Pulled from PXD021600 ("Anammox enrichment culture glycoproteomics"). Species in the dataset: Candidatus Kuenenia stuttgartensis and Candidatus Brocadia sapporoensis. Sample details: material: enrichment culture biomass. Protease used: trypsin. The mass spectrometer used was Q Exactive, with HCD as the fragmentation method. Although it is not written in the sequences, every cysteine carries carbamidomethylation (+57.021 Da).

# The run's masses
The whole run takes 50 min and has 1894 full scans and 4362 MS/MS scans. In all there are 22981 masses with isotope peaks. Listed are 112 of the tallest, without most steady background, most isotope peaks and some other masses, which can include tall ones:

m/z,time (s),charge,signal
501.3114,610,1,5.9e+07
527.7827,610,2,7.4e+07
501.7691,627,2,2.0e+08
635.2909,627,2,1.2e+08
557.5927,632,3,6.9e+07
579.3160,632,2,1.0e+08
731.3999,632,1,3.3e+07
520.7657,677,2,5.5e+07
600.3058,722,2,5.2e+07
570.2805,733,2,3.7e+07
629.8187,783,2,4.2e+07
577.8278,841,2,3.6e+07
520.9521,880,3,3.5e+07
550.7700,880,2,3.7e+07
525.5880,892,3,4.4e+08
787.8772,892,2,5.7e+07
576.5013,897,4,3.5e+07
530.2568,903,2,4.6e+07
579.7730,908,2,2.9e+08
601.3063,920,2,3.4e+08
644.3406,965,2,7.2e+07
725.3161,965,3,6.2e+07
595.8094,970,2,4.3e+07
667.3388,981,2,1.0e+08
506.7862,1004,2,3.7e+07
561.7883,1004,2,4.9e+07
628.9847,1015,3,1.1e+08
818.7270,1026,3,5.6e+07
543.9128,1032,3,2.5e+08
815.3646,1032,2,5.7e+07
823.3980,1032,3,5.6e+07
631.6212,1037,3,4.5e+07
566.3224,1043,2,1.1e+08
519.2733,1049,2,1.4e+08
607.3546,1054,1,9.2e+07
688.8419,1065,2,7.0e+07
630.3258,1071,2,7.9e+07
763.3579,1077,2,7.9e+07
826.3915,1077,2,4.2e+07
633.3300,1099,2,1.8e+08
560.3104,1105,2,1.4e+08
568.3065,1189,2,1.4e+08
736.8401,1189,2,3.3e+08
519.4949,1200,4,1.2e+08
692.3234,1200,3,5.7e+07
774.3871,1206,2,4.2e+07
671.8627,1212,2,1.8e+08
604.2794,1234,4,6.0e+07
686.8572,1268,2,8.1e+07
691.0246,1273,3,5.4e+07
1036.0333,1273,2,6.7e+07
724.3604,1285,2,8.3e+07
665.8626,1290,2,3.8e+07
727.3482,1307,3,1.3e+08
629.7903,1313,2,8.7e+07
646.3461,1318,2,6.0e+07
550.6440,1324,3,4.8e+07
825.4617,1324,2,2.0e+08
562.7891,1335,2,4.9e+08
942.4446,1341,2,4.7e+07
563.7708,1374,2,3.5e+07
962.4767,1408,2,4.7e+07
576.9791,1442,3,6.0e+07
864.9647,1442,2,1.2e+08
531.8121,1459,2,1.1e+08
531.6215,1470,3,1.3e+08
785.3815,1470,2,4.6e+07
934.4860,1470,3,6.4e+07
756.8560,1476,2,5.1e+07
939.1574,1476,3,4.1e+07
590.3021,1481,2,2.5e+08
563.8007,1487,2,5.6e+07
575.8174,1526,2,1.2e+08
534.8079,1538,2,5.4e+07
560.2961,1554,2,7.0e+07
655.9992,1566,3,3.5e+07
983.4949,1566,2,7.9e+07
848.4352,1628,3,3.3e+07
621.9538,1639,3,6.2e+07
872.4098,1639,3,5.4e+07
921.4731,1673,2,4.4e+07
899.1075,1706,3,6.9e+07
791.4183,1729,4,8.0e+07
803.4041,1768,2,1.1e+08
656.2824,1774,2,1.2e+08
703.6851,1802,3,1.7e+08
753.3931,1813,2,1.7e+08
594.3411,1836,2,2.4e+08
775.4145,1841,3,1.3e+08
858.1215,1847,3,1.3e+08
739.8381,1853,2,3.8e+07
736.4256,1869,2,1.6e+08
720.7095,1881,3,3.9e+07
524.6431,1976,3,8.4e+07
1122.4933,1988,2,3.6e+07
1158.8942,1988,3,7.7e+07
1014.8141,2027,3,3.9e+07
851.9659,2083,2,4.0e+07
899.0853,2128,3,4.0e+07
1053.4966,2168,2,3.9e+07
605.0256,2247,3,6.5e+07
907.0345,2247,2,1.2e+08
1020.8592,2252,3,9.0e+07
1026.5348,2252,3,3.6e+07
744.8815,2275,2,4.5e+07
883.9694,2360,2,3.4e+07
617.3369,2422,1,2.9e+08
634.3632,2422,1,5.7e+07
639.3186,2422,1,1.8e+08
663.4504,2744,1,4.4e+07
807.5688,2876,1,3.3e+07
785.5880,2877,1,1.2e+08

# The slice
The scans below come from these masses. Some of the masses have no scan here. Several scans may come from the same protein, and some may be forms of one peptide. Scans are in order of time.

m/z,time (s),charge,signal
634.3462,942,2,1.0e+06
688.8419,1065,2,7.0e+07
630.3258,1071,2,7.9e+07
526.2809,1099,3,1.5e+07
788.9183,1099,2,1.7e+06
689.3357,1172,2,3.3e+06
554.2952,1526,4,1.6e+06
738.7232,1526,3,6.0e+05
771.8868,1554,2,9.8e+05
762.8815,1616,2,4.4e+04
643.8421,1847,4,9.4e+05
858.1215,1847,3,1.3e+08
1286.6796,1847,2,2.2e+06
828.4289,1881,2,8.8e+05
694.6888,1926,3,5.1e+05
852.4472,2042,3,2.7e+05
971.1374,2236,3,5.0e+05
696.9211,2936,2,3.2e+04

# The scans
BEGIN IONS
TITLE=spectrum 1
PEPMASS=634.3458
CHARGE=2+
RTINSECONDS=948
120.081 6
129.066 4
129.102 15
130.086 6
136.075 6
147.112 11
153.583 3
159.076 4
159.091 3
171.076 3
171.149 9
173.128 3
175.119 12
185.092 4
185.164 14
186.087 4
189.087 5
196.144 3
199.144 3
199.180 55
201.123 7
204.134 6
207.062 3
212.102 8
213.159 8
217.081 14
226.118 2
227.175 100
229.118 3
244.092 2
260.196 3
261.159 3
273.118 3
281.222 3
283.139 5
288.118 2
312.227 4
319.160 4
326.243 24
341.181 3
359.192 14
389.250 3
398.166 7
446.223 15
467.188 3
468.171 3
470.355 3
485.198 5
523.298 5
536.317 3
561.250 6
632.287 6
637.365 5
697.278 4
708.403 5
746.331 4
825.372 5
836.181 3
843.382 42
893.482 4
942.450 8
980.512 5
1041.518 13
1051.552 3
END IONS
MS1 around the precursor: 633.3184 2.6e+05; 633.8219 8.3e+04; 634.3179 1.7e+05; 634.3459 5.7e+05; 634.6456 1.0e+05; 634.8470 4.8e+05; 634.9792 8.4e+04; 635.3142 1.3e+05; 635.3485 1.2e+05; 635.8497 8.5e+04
Peaks accounted for: y1-H2O (129.10), y1-NH3 (130.09), y1 (147.11), int(VV-CO) (171.15), int(SP) (185.09), int(LV-CO) (185.16), int(NA) (186.09), int(VV) (199.14), a2 (199.18), int(PN) (212.10), int(LV) (213.16), b2 (227.18), int(PNA) (283.14), int(LVV) (312.23), b3 (326.24), y3-H2O (341.18), y3 (359.19), int(PNAD) (398.17), y4 (446.22), int(PNADS) (485.20), y5 (561.25), y6 (632.29), y7 (746.33), y8-H2O (825.37), y8 (843.38), y9 (942.45), y10 (1041.52)
Best candidate: ILVVPNADSPDK
Reliability: 0.99
Next best: none in contention
From: Protein translocase subunit SecA (secA, Q1PUK6, Kuenenia stuttgartiensis)

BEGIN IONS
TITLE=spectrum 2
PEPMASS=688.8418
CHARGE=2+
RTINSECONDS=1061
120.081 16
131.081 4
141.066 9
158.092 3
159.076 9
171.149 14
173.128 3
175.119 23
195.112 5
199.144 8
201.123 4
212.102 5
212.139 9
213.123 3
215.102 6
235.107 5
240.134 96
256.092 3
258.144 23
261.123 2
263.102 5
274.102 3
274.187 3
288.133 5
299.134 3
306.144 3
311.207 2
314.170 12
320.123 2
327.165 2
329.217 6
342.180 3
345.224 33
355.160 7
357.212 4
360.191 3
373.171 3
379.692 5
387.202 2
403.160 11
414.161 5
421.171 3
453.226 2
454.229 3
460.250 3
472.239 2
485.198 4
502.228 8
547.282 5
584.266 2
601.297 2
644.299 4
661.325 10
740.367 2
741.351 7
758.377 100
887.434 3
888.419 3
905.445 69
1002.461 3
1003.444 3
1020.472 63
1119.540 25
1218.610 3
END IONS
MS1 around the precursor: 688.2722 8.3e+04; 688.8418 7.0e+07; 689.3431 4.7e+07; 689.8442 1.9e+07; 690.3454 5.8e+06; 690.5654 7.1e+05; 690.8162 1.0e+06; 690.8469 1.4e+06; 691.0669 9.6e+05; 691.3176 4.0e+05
Peaks accounted for: imm. F (120.08), a2 (131.08), b2-H2O (141.07), y1-NH3 (158.09), b2 (159.08), int(VV-CO) (171.15), int(TV-CO) (173.13), y1 (175.12), int(VV) (199.14), int(TV) (201.12), int(PN) (212.10), int(VD) (215.10), int(DF-CO) (235.11), b3-H2O (240.13), int(SDA-H2O) (256.09), b3 (258.14), int(DF) (263.10), int(SDA) (274.10), y2 (274.19), int(PNS) (299.13), int(VVD) (314.17), a4 (329.22), y3 (345.22), b4 (357.21), int(SDAV) (373.17), y7++ (379.69), int(PNSD) (414.16), y8++ (453.23), b5-H2O (454.23), y4 (460.25), b5 (472.24), int(PNSDA) (485.20), y9-NH3++ (502.23), y5 (547.28), int(PNSDAV) (584.27), b6-H2O (601.30), y6-NH3 (644.30), y6 (661.33), y7-H2O (740.37), y7-NH3 (741.35), y7 (758.38), y8-H2O (887.43), y8-NH3 (888.42), y8 (905.45), y9-H2O (1002.46), y9-NH3 (1003.44), y9 (1020.47), y10 (1119.54), y11 (1218.61)
Best candidate: GTVVDFPNSDAVR
Reliability: 0.99
Next best: none in contention
From: Rhamnogalacturonan lyase domain-containing protein (kustd1699, Q1PZD9, Kuenenia stuttgartiensis)

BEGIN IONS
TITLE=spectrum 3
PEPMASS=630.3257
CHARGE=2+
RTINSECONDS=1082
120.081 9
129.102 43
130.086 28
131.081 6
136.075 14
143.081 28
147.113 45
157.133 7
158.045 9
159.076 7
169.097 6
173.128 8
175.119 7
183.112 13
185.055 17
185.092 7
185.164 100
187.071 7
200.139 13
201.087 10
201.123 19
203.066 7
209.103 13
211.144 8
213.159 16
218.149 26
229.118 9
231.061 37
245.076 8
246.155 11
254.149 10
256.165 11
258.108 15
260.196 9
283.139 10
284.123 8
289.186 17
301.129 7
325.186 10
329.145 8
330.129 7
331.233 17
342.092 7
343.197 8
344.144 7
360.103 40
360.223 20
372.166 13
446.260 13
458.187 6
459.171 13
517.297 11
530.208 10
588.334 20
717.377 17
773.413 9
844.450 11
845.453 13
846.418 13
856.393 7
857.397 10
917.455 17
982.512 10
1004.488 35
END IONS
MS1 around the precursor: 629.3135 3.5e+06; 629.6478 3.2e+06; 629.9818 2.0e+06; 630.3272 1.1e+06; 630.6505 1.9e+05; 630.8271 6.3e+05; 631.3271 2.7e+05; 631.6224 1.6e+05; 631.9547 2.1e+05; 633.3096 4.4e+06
Peaks accounted for: y1-H2O (129.10), y1-NH3 (130.09), b2 (143.08), y1 (147.11), b3 (256.17), int(AAD) (258.11), y2 (260.20), b4-H2O (325.19), int(AADA) (329.15), int(AEE) (330.13), y3 (331.23), b4 (343.20), y4 (446.26), y5 (517.30), y6 (588.33), y7 (717.38), y8 (846.42), y9 (917.46), y10 (1004.49)
Best candidate: AALSAEEAADALK
Reliability: 0.99
Next best: none in contention
From: Rhamnogalacturonan lyase domain-containing protein (kustd1699, Q1PZD9, Kuenenia stuttgartiensis)

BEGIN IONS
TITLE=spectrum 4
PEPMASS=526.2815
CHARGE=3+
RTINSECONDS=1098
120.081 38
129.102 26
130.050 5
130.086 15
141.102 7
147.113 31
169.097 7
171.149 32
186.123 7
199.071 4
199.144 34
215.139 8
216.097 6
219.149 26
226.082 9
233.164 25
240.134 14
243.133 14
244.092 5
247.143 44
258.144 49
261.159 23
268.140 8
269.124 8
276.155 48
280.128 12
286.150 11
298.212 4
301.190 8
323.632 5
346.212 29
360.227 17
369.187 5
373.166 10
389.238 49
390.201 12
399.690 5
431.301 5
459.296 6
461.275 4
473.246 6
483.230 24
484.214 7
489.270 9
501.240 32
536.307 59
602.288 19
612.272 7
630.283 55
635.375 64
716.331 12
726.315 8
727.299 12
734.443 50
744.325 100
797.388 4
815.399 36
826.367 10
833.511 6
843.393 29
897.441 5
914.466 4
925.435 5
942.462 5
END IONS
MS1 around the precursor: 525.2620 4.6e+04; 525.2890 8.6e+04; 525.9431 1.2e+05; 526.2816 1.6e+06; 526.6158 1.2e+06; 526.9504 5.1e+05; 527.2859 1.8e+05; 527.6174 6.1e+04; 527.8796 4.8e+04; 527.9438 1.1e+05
Peaks accounted for: imm. F (120.08), y1-H2O (129.10), y1-NH3 (130.09), y1 (147.11), int(VV-CO) (171.15), int(VV) (199.14), int(LE-CO) (215.14), int(TN) (216.10), int(VF-CO) (219.15), int(NE-H2O) (226.08), int(FL-CO) (233.16), int(LE) (243.13), int(NE) (244.09), int(VF) (247.14), y2-H2O (258.14), int(FL) (261.16), b2-H2O (268.14), b2-NH3 (269.12), y2 (276.16), b2 (286.15), int(VVV) (298.21), int(VVF) (346.21), int(VFL) (360.23), b3-H2O (369.19), y3 (389.24), int(FLE) (390.20), int(VVFL) (459.30), a4 (473.25), b4-H2O (483.23), b4-NH3 (484.21), int(VFLE) (489.27), b4 (501.24), y4 (536.31), a5 (602.29), b5-H2O (612.27), b5 (630.28), y5 (635.38), a6 (716.33), b6-H2O (726.32), b6-NH3 (727.30), y6 (734.44), b6 (744.33), a7 (815.40), b7-NH3 (826.37), y7 (833.51), b7 (843.39), a8 (914.47), b8-NH3 (925.44), b8 (942.46)
Best candidate: ERTNENVVVFLEK
Reliability: 0.99
Next best: none in contention
From: Rhamnogalacturonan lyase domain-containing protein (kustd1699, Q1PZD9, Kuenenia stuttgartiensis)

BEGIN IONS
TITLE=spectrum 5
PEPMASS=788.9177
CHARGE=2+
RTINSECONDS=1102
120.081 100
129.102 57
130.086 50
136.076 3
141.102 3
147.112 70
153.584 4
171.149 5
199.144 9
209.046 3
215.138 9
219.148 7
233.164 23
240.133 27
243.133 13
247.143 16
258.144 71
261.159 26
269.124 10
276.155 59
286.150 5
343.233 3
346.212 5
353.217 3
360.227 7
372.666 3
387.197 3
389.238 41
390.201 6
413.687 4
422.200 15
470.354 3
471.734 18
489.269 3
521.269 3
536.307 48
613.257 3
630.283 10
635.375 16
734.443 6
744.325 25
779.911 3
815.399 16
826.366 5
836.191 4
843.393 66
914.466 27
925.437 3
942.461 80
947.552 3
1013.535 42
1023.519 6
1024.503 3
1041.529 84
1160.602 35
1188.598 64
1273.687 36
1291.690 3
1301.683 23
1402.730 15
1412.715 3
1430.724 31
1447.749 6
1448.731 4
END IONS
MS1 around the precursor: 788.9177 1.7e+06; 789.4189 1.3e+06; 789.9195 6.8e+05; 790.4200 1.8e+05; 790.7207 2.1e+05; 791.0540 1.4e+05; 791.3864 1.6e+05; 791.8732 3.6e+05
The same neutral mass as scan 4, at another charge and at about the same time. Recurring here: that scan's b7, b8, y1, y2, y3, y4, y5 and y6.
Peaks accounted for: imm. F (120.08), y1-H2O (129.10), y1-NH3 (130.09), y1 (147.11), int(VV-CO) (171.15), int(VV) (199.14), int(LE-CO) (215.14), int(VF-CO) (219.15), int(FL-CO) (233.16), int(LE) (243.13), int(VF) (247.14), y2-H2O (258.14), int(FL) (261.16), b2-NH3 (269.12), y2 (276.16), b2 (286.15), int(VVF) (346.21), int(VFL) (360.23), b6++ (372.67), b3 (387.20), y3 (389.24), int(FLE) (390.20), b7-NH3++ (413.69), b7++ (422.20), b8++ (471.73), int(VFLE) (489.27), b9++ (521.27), y4 (536.31), b5-NH3 (613.26), b5 (630.28), y5 (635.38), y6 (734.44), b6 (744.33), parent-H2O++ (779.91), a7 (815.40), b7-NH3 (826.37), b7 (843.39), a8 (914.47), b8-NH3 (925.44), b8 (942.46), y8 (947.55), a9 (1013.54), b9-H2O (1023.52), b9-NH3 (1024.50), b9 (1041.53), a10 (1160.60), b10 (1188.60), y11-H2O (1273.69), y11 (1291.69), b11 (1301.68), a12 (1402.73), b12-H2O (1412.72), b12 (1430.72)
Best candidate: ERTNENVVVFLEK
Reliability: 0.99
Next best: none in contention
From: Rhamnogalacturonan lyase domain-containing protein (kustd1699, Q1PZD9, Kuenenia stuttgartiensis)

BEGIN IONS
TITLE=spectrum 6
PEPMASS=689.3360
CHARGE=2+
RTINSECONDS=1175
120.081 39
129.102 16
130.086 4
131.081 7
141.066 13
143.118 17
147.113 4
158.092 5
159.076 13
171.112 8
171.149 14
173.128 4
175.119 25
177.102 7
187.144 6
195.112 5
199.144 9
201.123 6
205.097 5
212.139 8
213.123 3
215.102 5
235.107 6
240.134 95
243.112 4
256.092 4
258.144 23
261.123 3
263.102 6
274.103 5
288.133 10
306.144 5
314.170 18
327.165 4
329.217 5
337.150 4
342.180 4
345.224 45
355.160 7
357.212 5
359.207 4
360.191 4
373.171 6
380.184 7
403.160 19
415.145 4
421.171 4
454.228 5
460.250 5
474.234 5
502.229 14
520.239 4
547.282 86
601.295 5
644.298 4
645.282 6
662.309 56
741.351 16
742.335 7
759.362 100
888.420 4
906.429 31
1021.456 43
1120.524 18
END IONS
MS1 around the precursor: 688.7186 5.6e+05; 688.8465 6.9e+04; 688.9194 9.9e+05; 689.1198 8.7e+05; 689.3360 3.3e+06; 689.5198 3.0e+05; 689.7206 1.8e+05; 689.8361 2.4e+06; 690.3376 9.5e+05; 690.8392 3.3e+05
Compared with scan 2, this peptide measures about 0.99 Da heavier. Recurring here: scan 2's b2, b3, b4, y1, y3, y4 and y5. Moved by the same mass, divided by the ion's charge: that scan's y6 to 662.31, y7 to 759.36, y7++ to 380.18, y8 to 906.43, y9 to 1021.46.
Peaks accounted for: imm. F (120.08), a2 (131.08), b2-H2O (141.07), int(AV-CO) (143.12), y1-NH3 (158.09), b2 (159.08), int(AV) (171.11), int(VV-CO) (171.15), int(TV-CO) (173.13), y1 (175.12), int(VV) (199.14), int(TV) (201.12), int(VD) (215.10), int(DF-CO) (235.11), b3-H2O (240.13), int(SDA-H2O) (256.09), b3 (258.14), int(DF) (263.10), int(SDA) (274.10), int(VVD) (314.17), a4 (329.22), y3 (345.22), b4 (357.21), int(SDAV) (373.17), y7++ (380.18), int(PN(deam)SD) (415.15), b5-H2O (454.23), y4 (460.25), y9-H2O++ (502.23), y5 (547.28), b6-H2O (601.30), y6-H2O (644.30), y6-NH3 (645.28), y6 (662.31), y7-H2O (741.35), y7-NH3 (742.34), y7 (759.36), y8-H2O (888.42), y8 (906.43), y9 (1021.46), y10 (1120.52)
Best candidate: GTVVDFPN(deam)SDAVR
Reliability: 0.99
Next best: none in contention
From: Rhamnogalacturonan lyase domain-containing protein (kustd1699, Q1PZD9, Kuenenia stuttgartiensis)

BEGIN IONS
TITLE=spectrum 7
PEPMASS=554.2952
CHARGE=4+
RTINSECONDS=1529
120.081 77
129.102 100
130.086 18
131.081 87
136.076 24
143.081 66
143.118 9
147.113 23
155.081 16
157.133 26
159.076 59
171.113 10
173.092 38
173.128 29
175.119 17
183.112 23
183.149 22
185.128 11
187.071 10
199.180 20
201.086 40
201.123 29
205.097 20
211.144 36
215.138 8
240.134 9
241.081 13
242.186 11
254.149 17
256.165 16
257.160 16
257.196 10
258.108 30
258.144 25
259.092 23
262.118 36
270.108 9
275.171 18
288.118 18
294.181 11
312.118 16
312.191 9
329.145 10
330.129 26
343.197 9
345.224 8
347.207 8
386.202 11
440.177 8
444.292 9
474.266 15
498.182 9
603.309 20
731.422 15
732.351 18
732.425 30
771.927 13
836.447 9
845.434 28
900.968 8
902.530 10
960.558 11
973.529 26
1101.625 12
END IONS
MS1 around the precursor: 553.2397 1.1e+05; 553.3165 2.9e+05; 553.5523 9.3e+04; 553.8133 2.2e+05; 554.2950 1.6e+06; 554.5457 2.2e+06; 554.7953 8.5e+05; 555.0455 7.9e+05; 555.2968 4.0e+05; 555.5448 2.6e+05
Against scan 3, the neutral mass is about 954.51 Da heavier. Shared peaks include scan 3's b2, b3, b4 and y1.
Peaks accounted for: y1-H2O (129.10), y1-NH3 (130.09), b2 (143.08), y1 (147.11), b3 (256.17), y2-H2O (257.16), int(AAD) (258.11), y2-NH3 (258.14), int(SAE-H2O) (270.11), y2 (275.17), int(SAE) (288.12), int(AEE-H2O) (312.12), int(EAQ) (329.15), int(AEE) (330.13), b4 (343.20), y3-NH3 (386.20), y4 (474.27), y5 (603.31), y6 (732.35), y14++ (771.93), y15++ (836.45), y7 (845.43), y16++ (900.97), y8 (973.53), y9 (1101.63)
Best candidate: AALSAEEAADALKKLEEAQQK
Reliability: 0.99
Next best: none in contention
From: Rhamnogalacturonan lyase domain-containing protein (kustd1699, Q1PZD9, Kuenenia stuttgartiensis)
Another precursor seems to contribute: FGGLGMVVGIR (2+), giving y1 (175.12), b2 (205.10), b3 (262.12), y3 (345.22), y4 (444.29), y7 (731.42)

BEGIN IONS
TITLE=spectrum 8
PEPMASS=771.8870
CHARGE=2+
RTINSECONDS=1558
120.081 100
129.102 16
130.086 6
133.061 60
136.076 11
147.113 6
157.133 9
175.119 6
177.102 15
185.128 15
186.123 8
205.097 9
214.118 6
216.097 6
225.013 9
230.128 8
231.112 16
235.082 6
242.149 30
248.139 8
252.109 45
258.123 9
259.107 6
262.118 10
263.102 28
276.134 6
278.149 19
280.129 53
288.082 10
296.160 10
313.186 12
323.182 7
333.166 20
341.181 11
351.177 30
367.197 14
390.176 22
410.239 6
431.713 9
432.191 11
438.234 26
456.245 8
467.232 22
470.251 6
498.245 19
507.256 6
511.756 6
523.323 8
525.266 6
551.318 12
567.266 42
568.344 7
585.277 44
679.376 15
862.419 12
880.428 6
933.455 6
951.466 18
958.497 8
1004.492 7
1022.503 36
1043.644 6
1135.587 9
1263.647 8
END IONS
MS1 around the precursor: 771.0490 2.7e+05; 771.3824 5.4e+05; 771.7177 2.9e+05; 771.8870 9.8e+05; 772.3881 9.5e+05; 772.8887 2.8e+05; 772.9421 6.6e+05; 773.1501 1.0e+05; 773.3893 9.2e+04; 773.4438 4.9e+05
Peaks accounted for: imm. F (120.08), y1 (133.06), int(AL-CO) (157.13), int(AL) (185.13), int(NV-CO) (186.12), int(NV) (214.12), b2-NH3 (235.08), int(LQ) (242.15), int(QF-CO) (248.14), b2 (252.11), y2-H2O (262.12), y2-NH3 (263.10), int(QF) (276.13), int(PPT-H2O) (278.15), y2 (280.13), int(PPT) (296.16), int(ALQ) (313.19), a3 (323.18), b3-H2O (333.17), int(PTAA) (341.18), b3 (351.18), int(PPTA) (367.20), y3-H2O (390.18), b8-H2O++ (431.71), int(PPTAA) (438.23), b9-H2O++ (467.23), a4 (470.25), b4 (498.25), b10++ (511.76), int(PPTAAL) (551.32), b5-H2O (567.27), b5 (585.28), b8-H2O (862.42), b8 (880.43), b9-H2O (933.46), b9 (951.47), y9 (958.50), b10-H2O (1004.49), b10 (1022.50), b11 (1135.59), b12 (1263.65)
Best candidate: HNVFSPPTAALQFN
Reliability: 0.99
Next best: none in contention
From: Rhamnogalacturonan lyase domain-containing protein (kustd1699, Q1PZD9, Kuenenia stuttgartiensis)

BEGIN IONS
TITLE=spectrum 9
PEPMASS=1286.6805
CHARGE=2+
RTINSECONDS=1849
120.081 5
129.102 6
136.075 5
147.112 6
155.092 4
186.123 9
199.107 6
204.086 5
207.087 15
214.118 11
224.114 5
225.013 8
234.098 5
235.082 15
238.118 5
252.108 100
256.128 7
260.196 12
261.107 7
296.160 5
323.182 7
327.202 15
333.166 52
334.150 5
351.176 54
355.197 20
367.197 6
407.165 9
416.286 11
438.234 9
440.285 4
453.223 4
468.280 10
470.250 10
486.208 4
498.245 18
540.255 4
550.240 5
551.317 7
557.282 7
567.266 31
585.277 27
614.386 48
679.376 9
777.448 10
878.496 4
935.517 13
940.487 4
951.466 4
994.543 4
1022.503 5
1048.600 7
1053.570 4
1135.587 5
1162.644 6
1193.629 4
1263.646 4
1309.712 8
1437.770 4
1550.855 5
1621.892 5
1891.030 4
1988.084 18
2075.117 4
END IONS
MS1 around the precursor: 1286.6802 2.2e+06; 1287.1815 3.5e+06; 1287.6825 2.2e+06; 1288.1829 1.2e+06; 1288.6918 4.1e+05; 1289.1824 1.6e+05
Relative to scan 8, this peptide measures about 1029.59 Da heavier. Recurring here: scan 8's b2, b3, b4, b5, b9, b10, b11 and b12. Shifted by that mass: scan 8's y1 to 1162.64 (y11 here), y2 to 1309.71 (y12 here), y9 to 1988.08 (y19 here).
Peaks accounted for: imm. F (120.08), y1-H2O (129.10), imm. Y (136.08), y1 (147.11), int(NV-CO) (186.12), int(PT) (199.11), int(NV) (214.12), a2 (224.11), b2-H2O (234.10), b2-NH3 (235.08), int(PTG-H2O) (238.12), b2 (252.11), int(PTG) (256.13), y2 (260.20), int(PPT) (296.16), a3 (323.18), b3-H2O (333.17), b3-NH3 (334.15), b3 (351.18), int(PTGV) (355.20), int(PPTA) (367.20), y4 (416.29), int(PPTAA) (438.23), int(PTGVI) (468.28), a4 (470.25), b4 (498.25), int(PPTAAL) (551.32), a5 (557.28), b5-H2O (567.27), b5 (585.28), y6 (614.39), y7 (777.45), y8 (878.50), y9 (935.52), b9 (951.47), y19++ (994.54), b10 (1022.50), y10 (1048.60), b11 (1135.59), y11 (1162.64), b12 (1263.65), y12 (1309.71), y13 (1437.77), y14 (1550.86), y15 (1621.89), y18 (1891.03), y19 (1988.08), y20 (2075.12)
Best candidate: HNVFSPPTAALQFNLGTYPTGVIK
Reliability: 0.99
Next best: none in contention
From: Rhamnogalacturonan lyase domain-containing protein (kustd1699, Q1PZD9, Kuenenia stuttgartiensis)

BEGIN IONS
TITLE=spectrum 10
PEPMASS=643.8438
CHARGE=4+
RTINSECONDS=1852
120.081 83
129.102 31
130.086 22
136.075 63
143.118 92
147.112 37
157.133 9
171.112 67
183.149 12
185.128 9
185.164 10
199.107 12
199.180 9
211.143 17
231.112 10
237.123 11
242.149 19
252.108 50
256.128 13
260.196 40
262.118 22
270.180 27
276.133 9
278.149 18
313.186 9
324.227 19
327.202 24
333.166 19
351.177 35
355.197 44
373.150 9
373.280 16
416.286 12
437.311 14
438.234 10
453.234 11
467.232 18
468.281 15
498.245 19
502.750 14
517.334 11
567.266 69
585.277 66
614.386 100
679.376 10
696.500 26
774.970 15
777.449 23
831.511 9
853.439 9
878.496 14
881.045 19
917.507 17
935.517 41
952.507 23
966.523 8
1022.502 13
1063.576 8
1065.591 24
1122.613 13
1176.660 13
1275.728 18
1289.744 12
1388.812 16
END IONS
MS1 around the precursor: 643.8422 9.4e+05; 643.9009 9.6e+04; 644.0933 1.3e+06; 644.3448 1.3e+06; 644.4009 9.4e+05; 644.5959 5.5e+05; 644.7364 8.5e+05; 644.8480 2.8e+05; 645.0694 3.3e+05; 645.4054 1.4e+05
Same neutral mass as scan 9, in a different charge state and at about the same time. The peaks in common include scan 9's b10, y1, y2, y4, y6, y7, y8 and y9.
Peaks accounted for: imm. F (120.08), y1-H2O (129.10), y1-NH3 (130.09), imm. Y (136.08), int(LG-CO) (143.12), y1 (147.11), int(AL-CO) (157.13), int(LG) (171.11), int(AL) (185.13), int(PT) (199.11), int(LQ) (242.15), b2 (252.11), int(PTG) (256.13), y2 (260.20), int(FN) (262.12), int(GVI) (270.18), int(QF) (276.13), int(ALQ) (313.19), b3-H2O (333.17), b3 (351.18), int(PTGV) (355.20), y4 (416.29), int(PPTAA) (438.23), b9-H2O++ (467.23), int(PTGVI) (468.28), b4 (498.25), b10-H2O++ (502.75), y5 (517.33), b5-H2O (567.27), b5 (585.28), y6 (614.39), y7 (777.45), y8 (878.50), y9-H2O (917.51), y9 (935.52), b10 (1022.50)
Best candidate: HNVFSPPTAALQFNLGTYPTGVIK
Reliability: 0.99
Next best: none in contention
From: Rhamnogalacturonan lyase domain-containing protein (kustd1699, Q1PZD9, Kuenenia stuttgartiensis)

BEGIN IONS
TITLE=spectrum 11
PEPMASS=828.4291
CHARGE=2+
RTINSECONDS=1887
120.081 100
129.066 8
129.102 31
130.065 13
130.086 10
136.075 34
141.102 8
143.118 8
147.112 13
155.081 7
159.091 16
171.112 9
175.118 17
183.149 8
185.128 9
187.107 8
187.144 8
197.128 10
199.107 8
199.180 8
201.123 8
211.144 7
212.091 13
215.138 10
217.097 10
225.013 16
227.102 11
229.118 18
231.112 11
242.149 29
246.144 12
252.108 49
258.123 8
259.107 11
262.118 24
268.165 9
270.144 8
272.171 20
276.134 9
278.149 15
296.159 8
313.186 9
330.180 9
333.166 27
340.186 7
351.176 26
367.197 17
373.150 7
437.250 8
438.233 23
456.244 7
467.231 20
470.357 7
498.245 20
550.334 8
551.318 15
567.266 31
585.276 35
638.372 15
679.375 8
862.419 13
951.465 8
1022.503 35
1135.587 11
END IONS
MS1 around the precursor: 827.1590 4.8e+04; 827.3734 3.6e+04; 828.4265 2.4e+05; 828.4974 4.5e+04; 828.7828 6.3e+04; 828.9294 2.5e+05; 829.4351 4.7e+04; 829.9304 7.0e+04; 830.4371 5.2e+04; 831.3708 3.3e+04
Relative to scan 8, this peptide measures about 113.08 Da heavier. The peaks in common include scan 8's b2, b3, b4, b5, b9, b10 and b11. Moved by the same mass: that scan's y1 to 246.14 (y2 here).
Peaks accounted for: imm. F (120.08), int(PT-CO) (171.11), int(AL) (185.13), int(PT) (199.11), y2-NH3 (229.12), int(LQ) (242.15), y2 (246.14), b2 (252.11), int(FN) (262.12), int(PTA) (270.14), int(QF) (276.13), int(PPT-H2O) (278.15), int(PPT) (296.16), int(ALQ) (313.19), b3-H2O (333.17), b3 (351.18), int(PPTA) (367.20), int(PPTAA) (438.23), b9-H2O++ (467.23), b4 (498.25), int(PPTAAL) (551.32), b5-H2O (567.27), b5 (585.28), b8-H2O (862.42), b9 (951.47), b10 (1022.50), b11 (1135.59)
Best candidate: HNVFSPPTAALQFNL
Reliability: 0.99
Next best: none in contention
From: Rhamnogalacturonan lyase domain-containing protein (kustd1699, Q1PZD9, Kuenenia stuttgartiensis)

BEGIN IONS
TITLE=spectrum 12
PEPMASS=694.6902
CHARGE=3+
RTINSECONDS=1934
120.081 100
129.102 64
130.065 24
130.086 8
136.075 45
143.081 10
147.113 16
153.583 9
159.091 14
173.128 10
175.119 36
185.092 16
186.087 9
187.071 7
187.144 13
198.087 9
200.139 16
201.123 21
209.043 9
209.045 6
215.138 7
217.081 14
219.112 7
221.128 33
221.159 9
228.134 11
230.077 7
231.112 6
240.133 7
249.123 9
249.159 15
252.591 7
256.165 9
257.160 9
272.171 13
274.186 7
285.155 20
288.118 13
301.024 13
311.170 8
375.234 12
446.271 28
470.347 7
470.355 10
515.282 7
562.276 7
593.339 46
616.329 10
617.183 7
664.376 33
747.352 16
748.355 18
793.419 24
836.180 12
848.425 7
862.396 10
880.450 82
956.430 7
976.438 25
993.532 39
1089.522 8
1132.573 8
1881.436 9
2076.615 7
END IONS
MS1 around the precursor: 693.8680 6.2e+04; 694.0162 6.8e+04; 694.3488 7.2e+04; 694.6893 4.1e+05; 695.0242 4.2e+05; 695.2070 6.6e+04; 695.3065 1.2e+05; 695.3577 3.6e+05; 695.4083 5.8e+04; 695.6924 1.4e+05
Peaks accounted for: imm. F (120.08), a2 (173.13), y1 (175.12), int(GE) (187.07), int(NI-CO) (200.14), b2 (201.12), int(SE) (217.08), int(AF) (219.11), int(NI) (228.13), int(DN) (230.08), y2-NH3 (257.16), y2 (274.19), int(GET) (288.12), y3 (375.23), y4 (446.27), b5 (515.28), y5 (593.34), b6 (616.33), y6 (664.38), y7 (793.42), b8 (862.40), y8 (880.45), b9 (976.44), y9 (993.53), b10 (1089.52)
Best candidate: LSKGETMDNILSEAFATVR
Reliability: 0.99
Next best: none in contention
From: Protein translocase subunit SecA (secA, Q1PUK6, Kuenenia stuttgartiensis)

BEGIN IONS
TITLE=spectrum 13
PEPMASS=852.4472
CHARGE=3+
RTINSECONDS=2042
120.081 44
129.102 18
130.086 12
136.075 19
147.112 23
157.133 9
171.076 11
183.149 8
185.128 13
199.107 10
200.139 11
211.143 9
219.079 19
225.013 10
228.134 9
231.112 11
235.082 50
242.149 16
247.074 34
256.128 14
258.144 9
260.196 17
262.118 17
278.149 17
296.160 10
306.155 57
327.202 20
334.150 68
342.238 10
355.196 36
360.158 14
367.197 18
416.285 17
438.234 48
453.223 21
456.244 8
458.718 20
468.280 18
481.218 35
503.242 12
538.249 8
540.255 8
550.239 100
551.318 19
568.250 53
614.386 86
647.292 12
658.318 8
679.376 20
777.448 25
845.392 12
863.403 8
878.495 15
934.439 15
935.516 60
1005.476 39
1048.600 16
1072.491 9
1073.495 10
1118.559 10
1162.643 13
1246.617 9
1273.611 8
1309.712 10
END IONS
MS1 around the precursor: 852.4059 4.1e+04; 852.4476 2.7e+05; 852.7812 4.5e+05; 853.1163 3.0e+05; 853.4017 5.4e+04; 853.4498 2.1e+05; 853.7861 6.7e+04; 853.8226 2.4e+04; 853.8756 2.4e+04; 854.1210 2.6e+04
Compared with scan 10, the neutral mass is about 17.03 Da lighter. Shared peaks include that scan's y1, y2, y4, y6, y7, y8 and y9. Shifted by that mass: scan 10's b2 to 235.08, b3 to 334.15, b4 to 481.22, b5 to 568.25, b10 to 1005.48.
Peaks accounted for: imm. F (120.08), y1-H2O (129.10), y1-NH3 (130.09), imm. Y (136.08), y1 (147.11), int(AL-CO) (157.13), int(AL) (185.13), int(PT) (199.11), int(NL-CO) (200.14), int(NL) (228.13), b2 (235.08), int(LQ) (242.15), int(PTG) (256.13), int(TGV) (258.14), y2 (260.20), int(FN) (262.12), int(PPT-H2O) (278.15), int(PPT) (296.16), a3 (306.16), b3 (334.15), y3-NH3 (342.24), int(PTGV) (355.20), int(PPTA) (367.20), y4 (416.29), int(PPTAA) (438.23), a4 (453.22), b9-H2O++ (458.72), int(PTGVI) (468.28), b4 (481.22), b10++ (503.24), a5 (540.26), b5-H2O (550.24), int(PPTAAL) (551.32), b5 (568.25), y6 (614.39), b6-H2O (647.29), y7 (777.45), b8-H2O (845.39), b8 (863.40), y8 (878.50), b9 (934.44), y9 (935.52), b10 (1005.48), y10 (1048.60), b11 (1118.56), y11 (1162.64), b12 (1246.62), y12 (1309.71)
Best candidate: HN(-nh3)VFSPPTAALQFNLGTYPTGVIK
Reliability: 0.75
Next best: something unlisted (0.25)
From: Rhamnogalacturonan lyase domain-containing protein (kustd1699, Q1PZD9, Kuenenia stuttgartiensis), if the peptide is right

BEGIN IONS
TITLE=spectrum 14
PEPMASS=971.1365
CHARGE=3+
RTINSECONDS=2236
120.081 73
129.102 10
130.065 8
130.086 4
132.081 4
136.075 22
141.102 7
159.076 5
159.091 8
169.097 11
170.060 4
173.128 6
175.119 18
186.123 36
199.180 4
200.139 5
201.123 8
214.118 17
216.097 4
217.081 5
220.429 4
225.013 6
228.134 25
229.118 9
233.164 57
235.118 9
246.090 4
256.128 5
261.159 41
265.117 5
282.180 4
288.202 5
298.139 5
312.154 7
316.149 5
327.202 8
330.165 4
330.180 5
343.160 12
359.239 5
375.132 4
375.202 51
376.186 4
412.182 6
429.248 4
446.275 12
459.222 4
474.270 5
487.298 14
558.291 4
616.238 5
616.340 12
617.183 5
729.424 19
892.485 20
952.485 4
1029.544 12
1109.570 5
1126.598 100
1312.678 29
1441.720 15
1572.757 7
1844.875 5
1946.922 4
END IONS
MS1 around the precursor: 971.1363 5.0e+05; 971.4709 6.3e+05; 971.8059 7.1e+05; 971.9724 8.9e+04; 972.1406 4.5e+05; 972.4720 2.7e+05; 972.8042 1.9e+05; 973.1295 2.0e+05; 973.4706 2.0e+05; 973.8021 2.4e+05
Peaks accounted for: imm. F (120.08), imm. Y (136.08), int(TG) (159.08), imm. W (159.09), int(SL-CO) (173.13), y1 (175.12), int(NV-CO) (186.12), int(LN-CO) (200.14), int(SL) (201.12), int(NV) (214.12), int(TN) (216.10), int(ES) (217.08), int(LN) (228.13), int(VE) (229.12), a2 (233.16), int(PH) (235.12), int(NM) (246.09), b2 (261.16), int(YT) (265.12), y2 (288.20), int(VES-H2O) (298.14), int(ESL-H2O) (312.15), int(VES) (316.15), int(LNV) (327.20), int(ESL) (330.17), int(NVE) (343.16), y3 (359.24), int(NME) (375.13), b3 (375.20), a4 (446.28), b4 (474.27), y4 (487.30), y5 (616.34), y6 (729.42), y7 (892.49), y8 (1029.54), y9-NH3 (1109.57), y9 (1126.60), y10 (1312.68), y11 (1441.72), y12 (1572.76), y15 (1844.88)
Best candidate: FLNVESLYTGTNMEWPHYIEQALR
Reliability: 0.99
Next best: none in contention
From: Protein translocase subunit SecA (secA, Q1PUK6, Kuenenia stuttgartiensis)

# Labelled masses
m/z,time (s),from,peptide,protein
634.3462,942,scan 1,ILVVPNADSPDK,secA
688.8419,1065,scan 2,GTVVDFPNSDAVR,Rhamnogalacturonan lyase domain-containing protein (Q1PZD9)
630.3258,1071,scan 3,AALSAEEAADALK,Rhamnogalacturonan lyase domain-containing protein (Q1PZD9)
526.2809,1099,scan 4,ERTNENVVVFLEK,Rhamnogalacturonan lyase domain-containing protein (Q1PZD9)
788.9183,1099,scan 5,ERTNENVVVFLEK,Rhamnogalacturonan lyase domain-containing protein (Q1PZD9)
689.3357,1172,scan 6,GTVVDFPN(deam)SDAVR,Rhamnogalacturonan lyase domain-containing protein (Q1PZD9)
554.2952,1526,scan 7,AALSAEEAADALKKLEEAQQK,Rhamnogalacturonan lyase domain-containing protein (Q1PZD9)
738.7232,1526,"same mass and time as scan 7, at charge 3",AALSAEEAADALKKLEEAQQK,Rhamnogalacturonan lyase domain-containing protein (Q1PZD9)
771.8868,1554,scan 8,HNVFSPPTAALQFN,Rhamnogalacturonan lyase domain-containing protein (Q1PZD9)
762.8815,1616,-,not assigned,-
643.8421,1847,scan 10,HNVFSPPTAALQFNLGTYPTGVIK,Rhamnogalacturonan lyase domain-containing protein (Q1PZD9)
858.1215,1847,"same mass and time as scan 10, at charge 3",HNVFSPPTAALQFNLGTYPTGVIK,Rhamnogalacturonan lyase domain-containing protein (Q1PZD9)
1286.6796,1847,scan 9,HNVFSPPTAALQFNLGTYPTGVIK,Rhamnogalacturonan lyase domain-containing protein (Q1PZD9)
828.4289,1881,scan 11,HNVFSPPTAALQFNL,Rhamnogalacturonan lyase domain-containing protein (Q1PZD9)
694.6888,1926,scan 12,LSKGETMDNILSEAFATVR,secA
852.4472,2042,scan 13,HN(-nh3)VFSPPTAALQFNLGTYPTGVIK (uncertain),"Rhamnogalacturonan lyase domain-containing protein (Q1PZD9), if the peptide is right"
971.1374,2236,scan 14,FLNVESLYTGTNMEWPHYIEQALR,secA
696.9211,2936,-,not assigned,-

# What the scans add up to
- Scans 1, 12 and 14: 3 peptides of Protein translocase subunit SecA (secA, Q1PUK6, Kuenenia stuttgartiensis). These scans cover residues 50-68, 74-85 and 282-305 of its 880 residues.
- Scans 2, 3, 4, 5, 6, 7, 8, 9, 10 and 11: 7 peptides of Rhamnogalacturonan lyase domain-containing protein (kustd1699, Q1PZD9, Kuenenia stuttgartiensis). These scans cover residues 52-72, 98-110 and 142-178 of its 263 residues. Scan 13 may belong here too.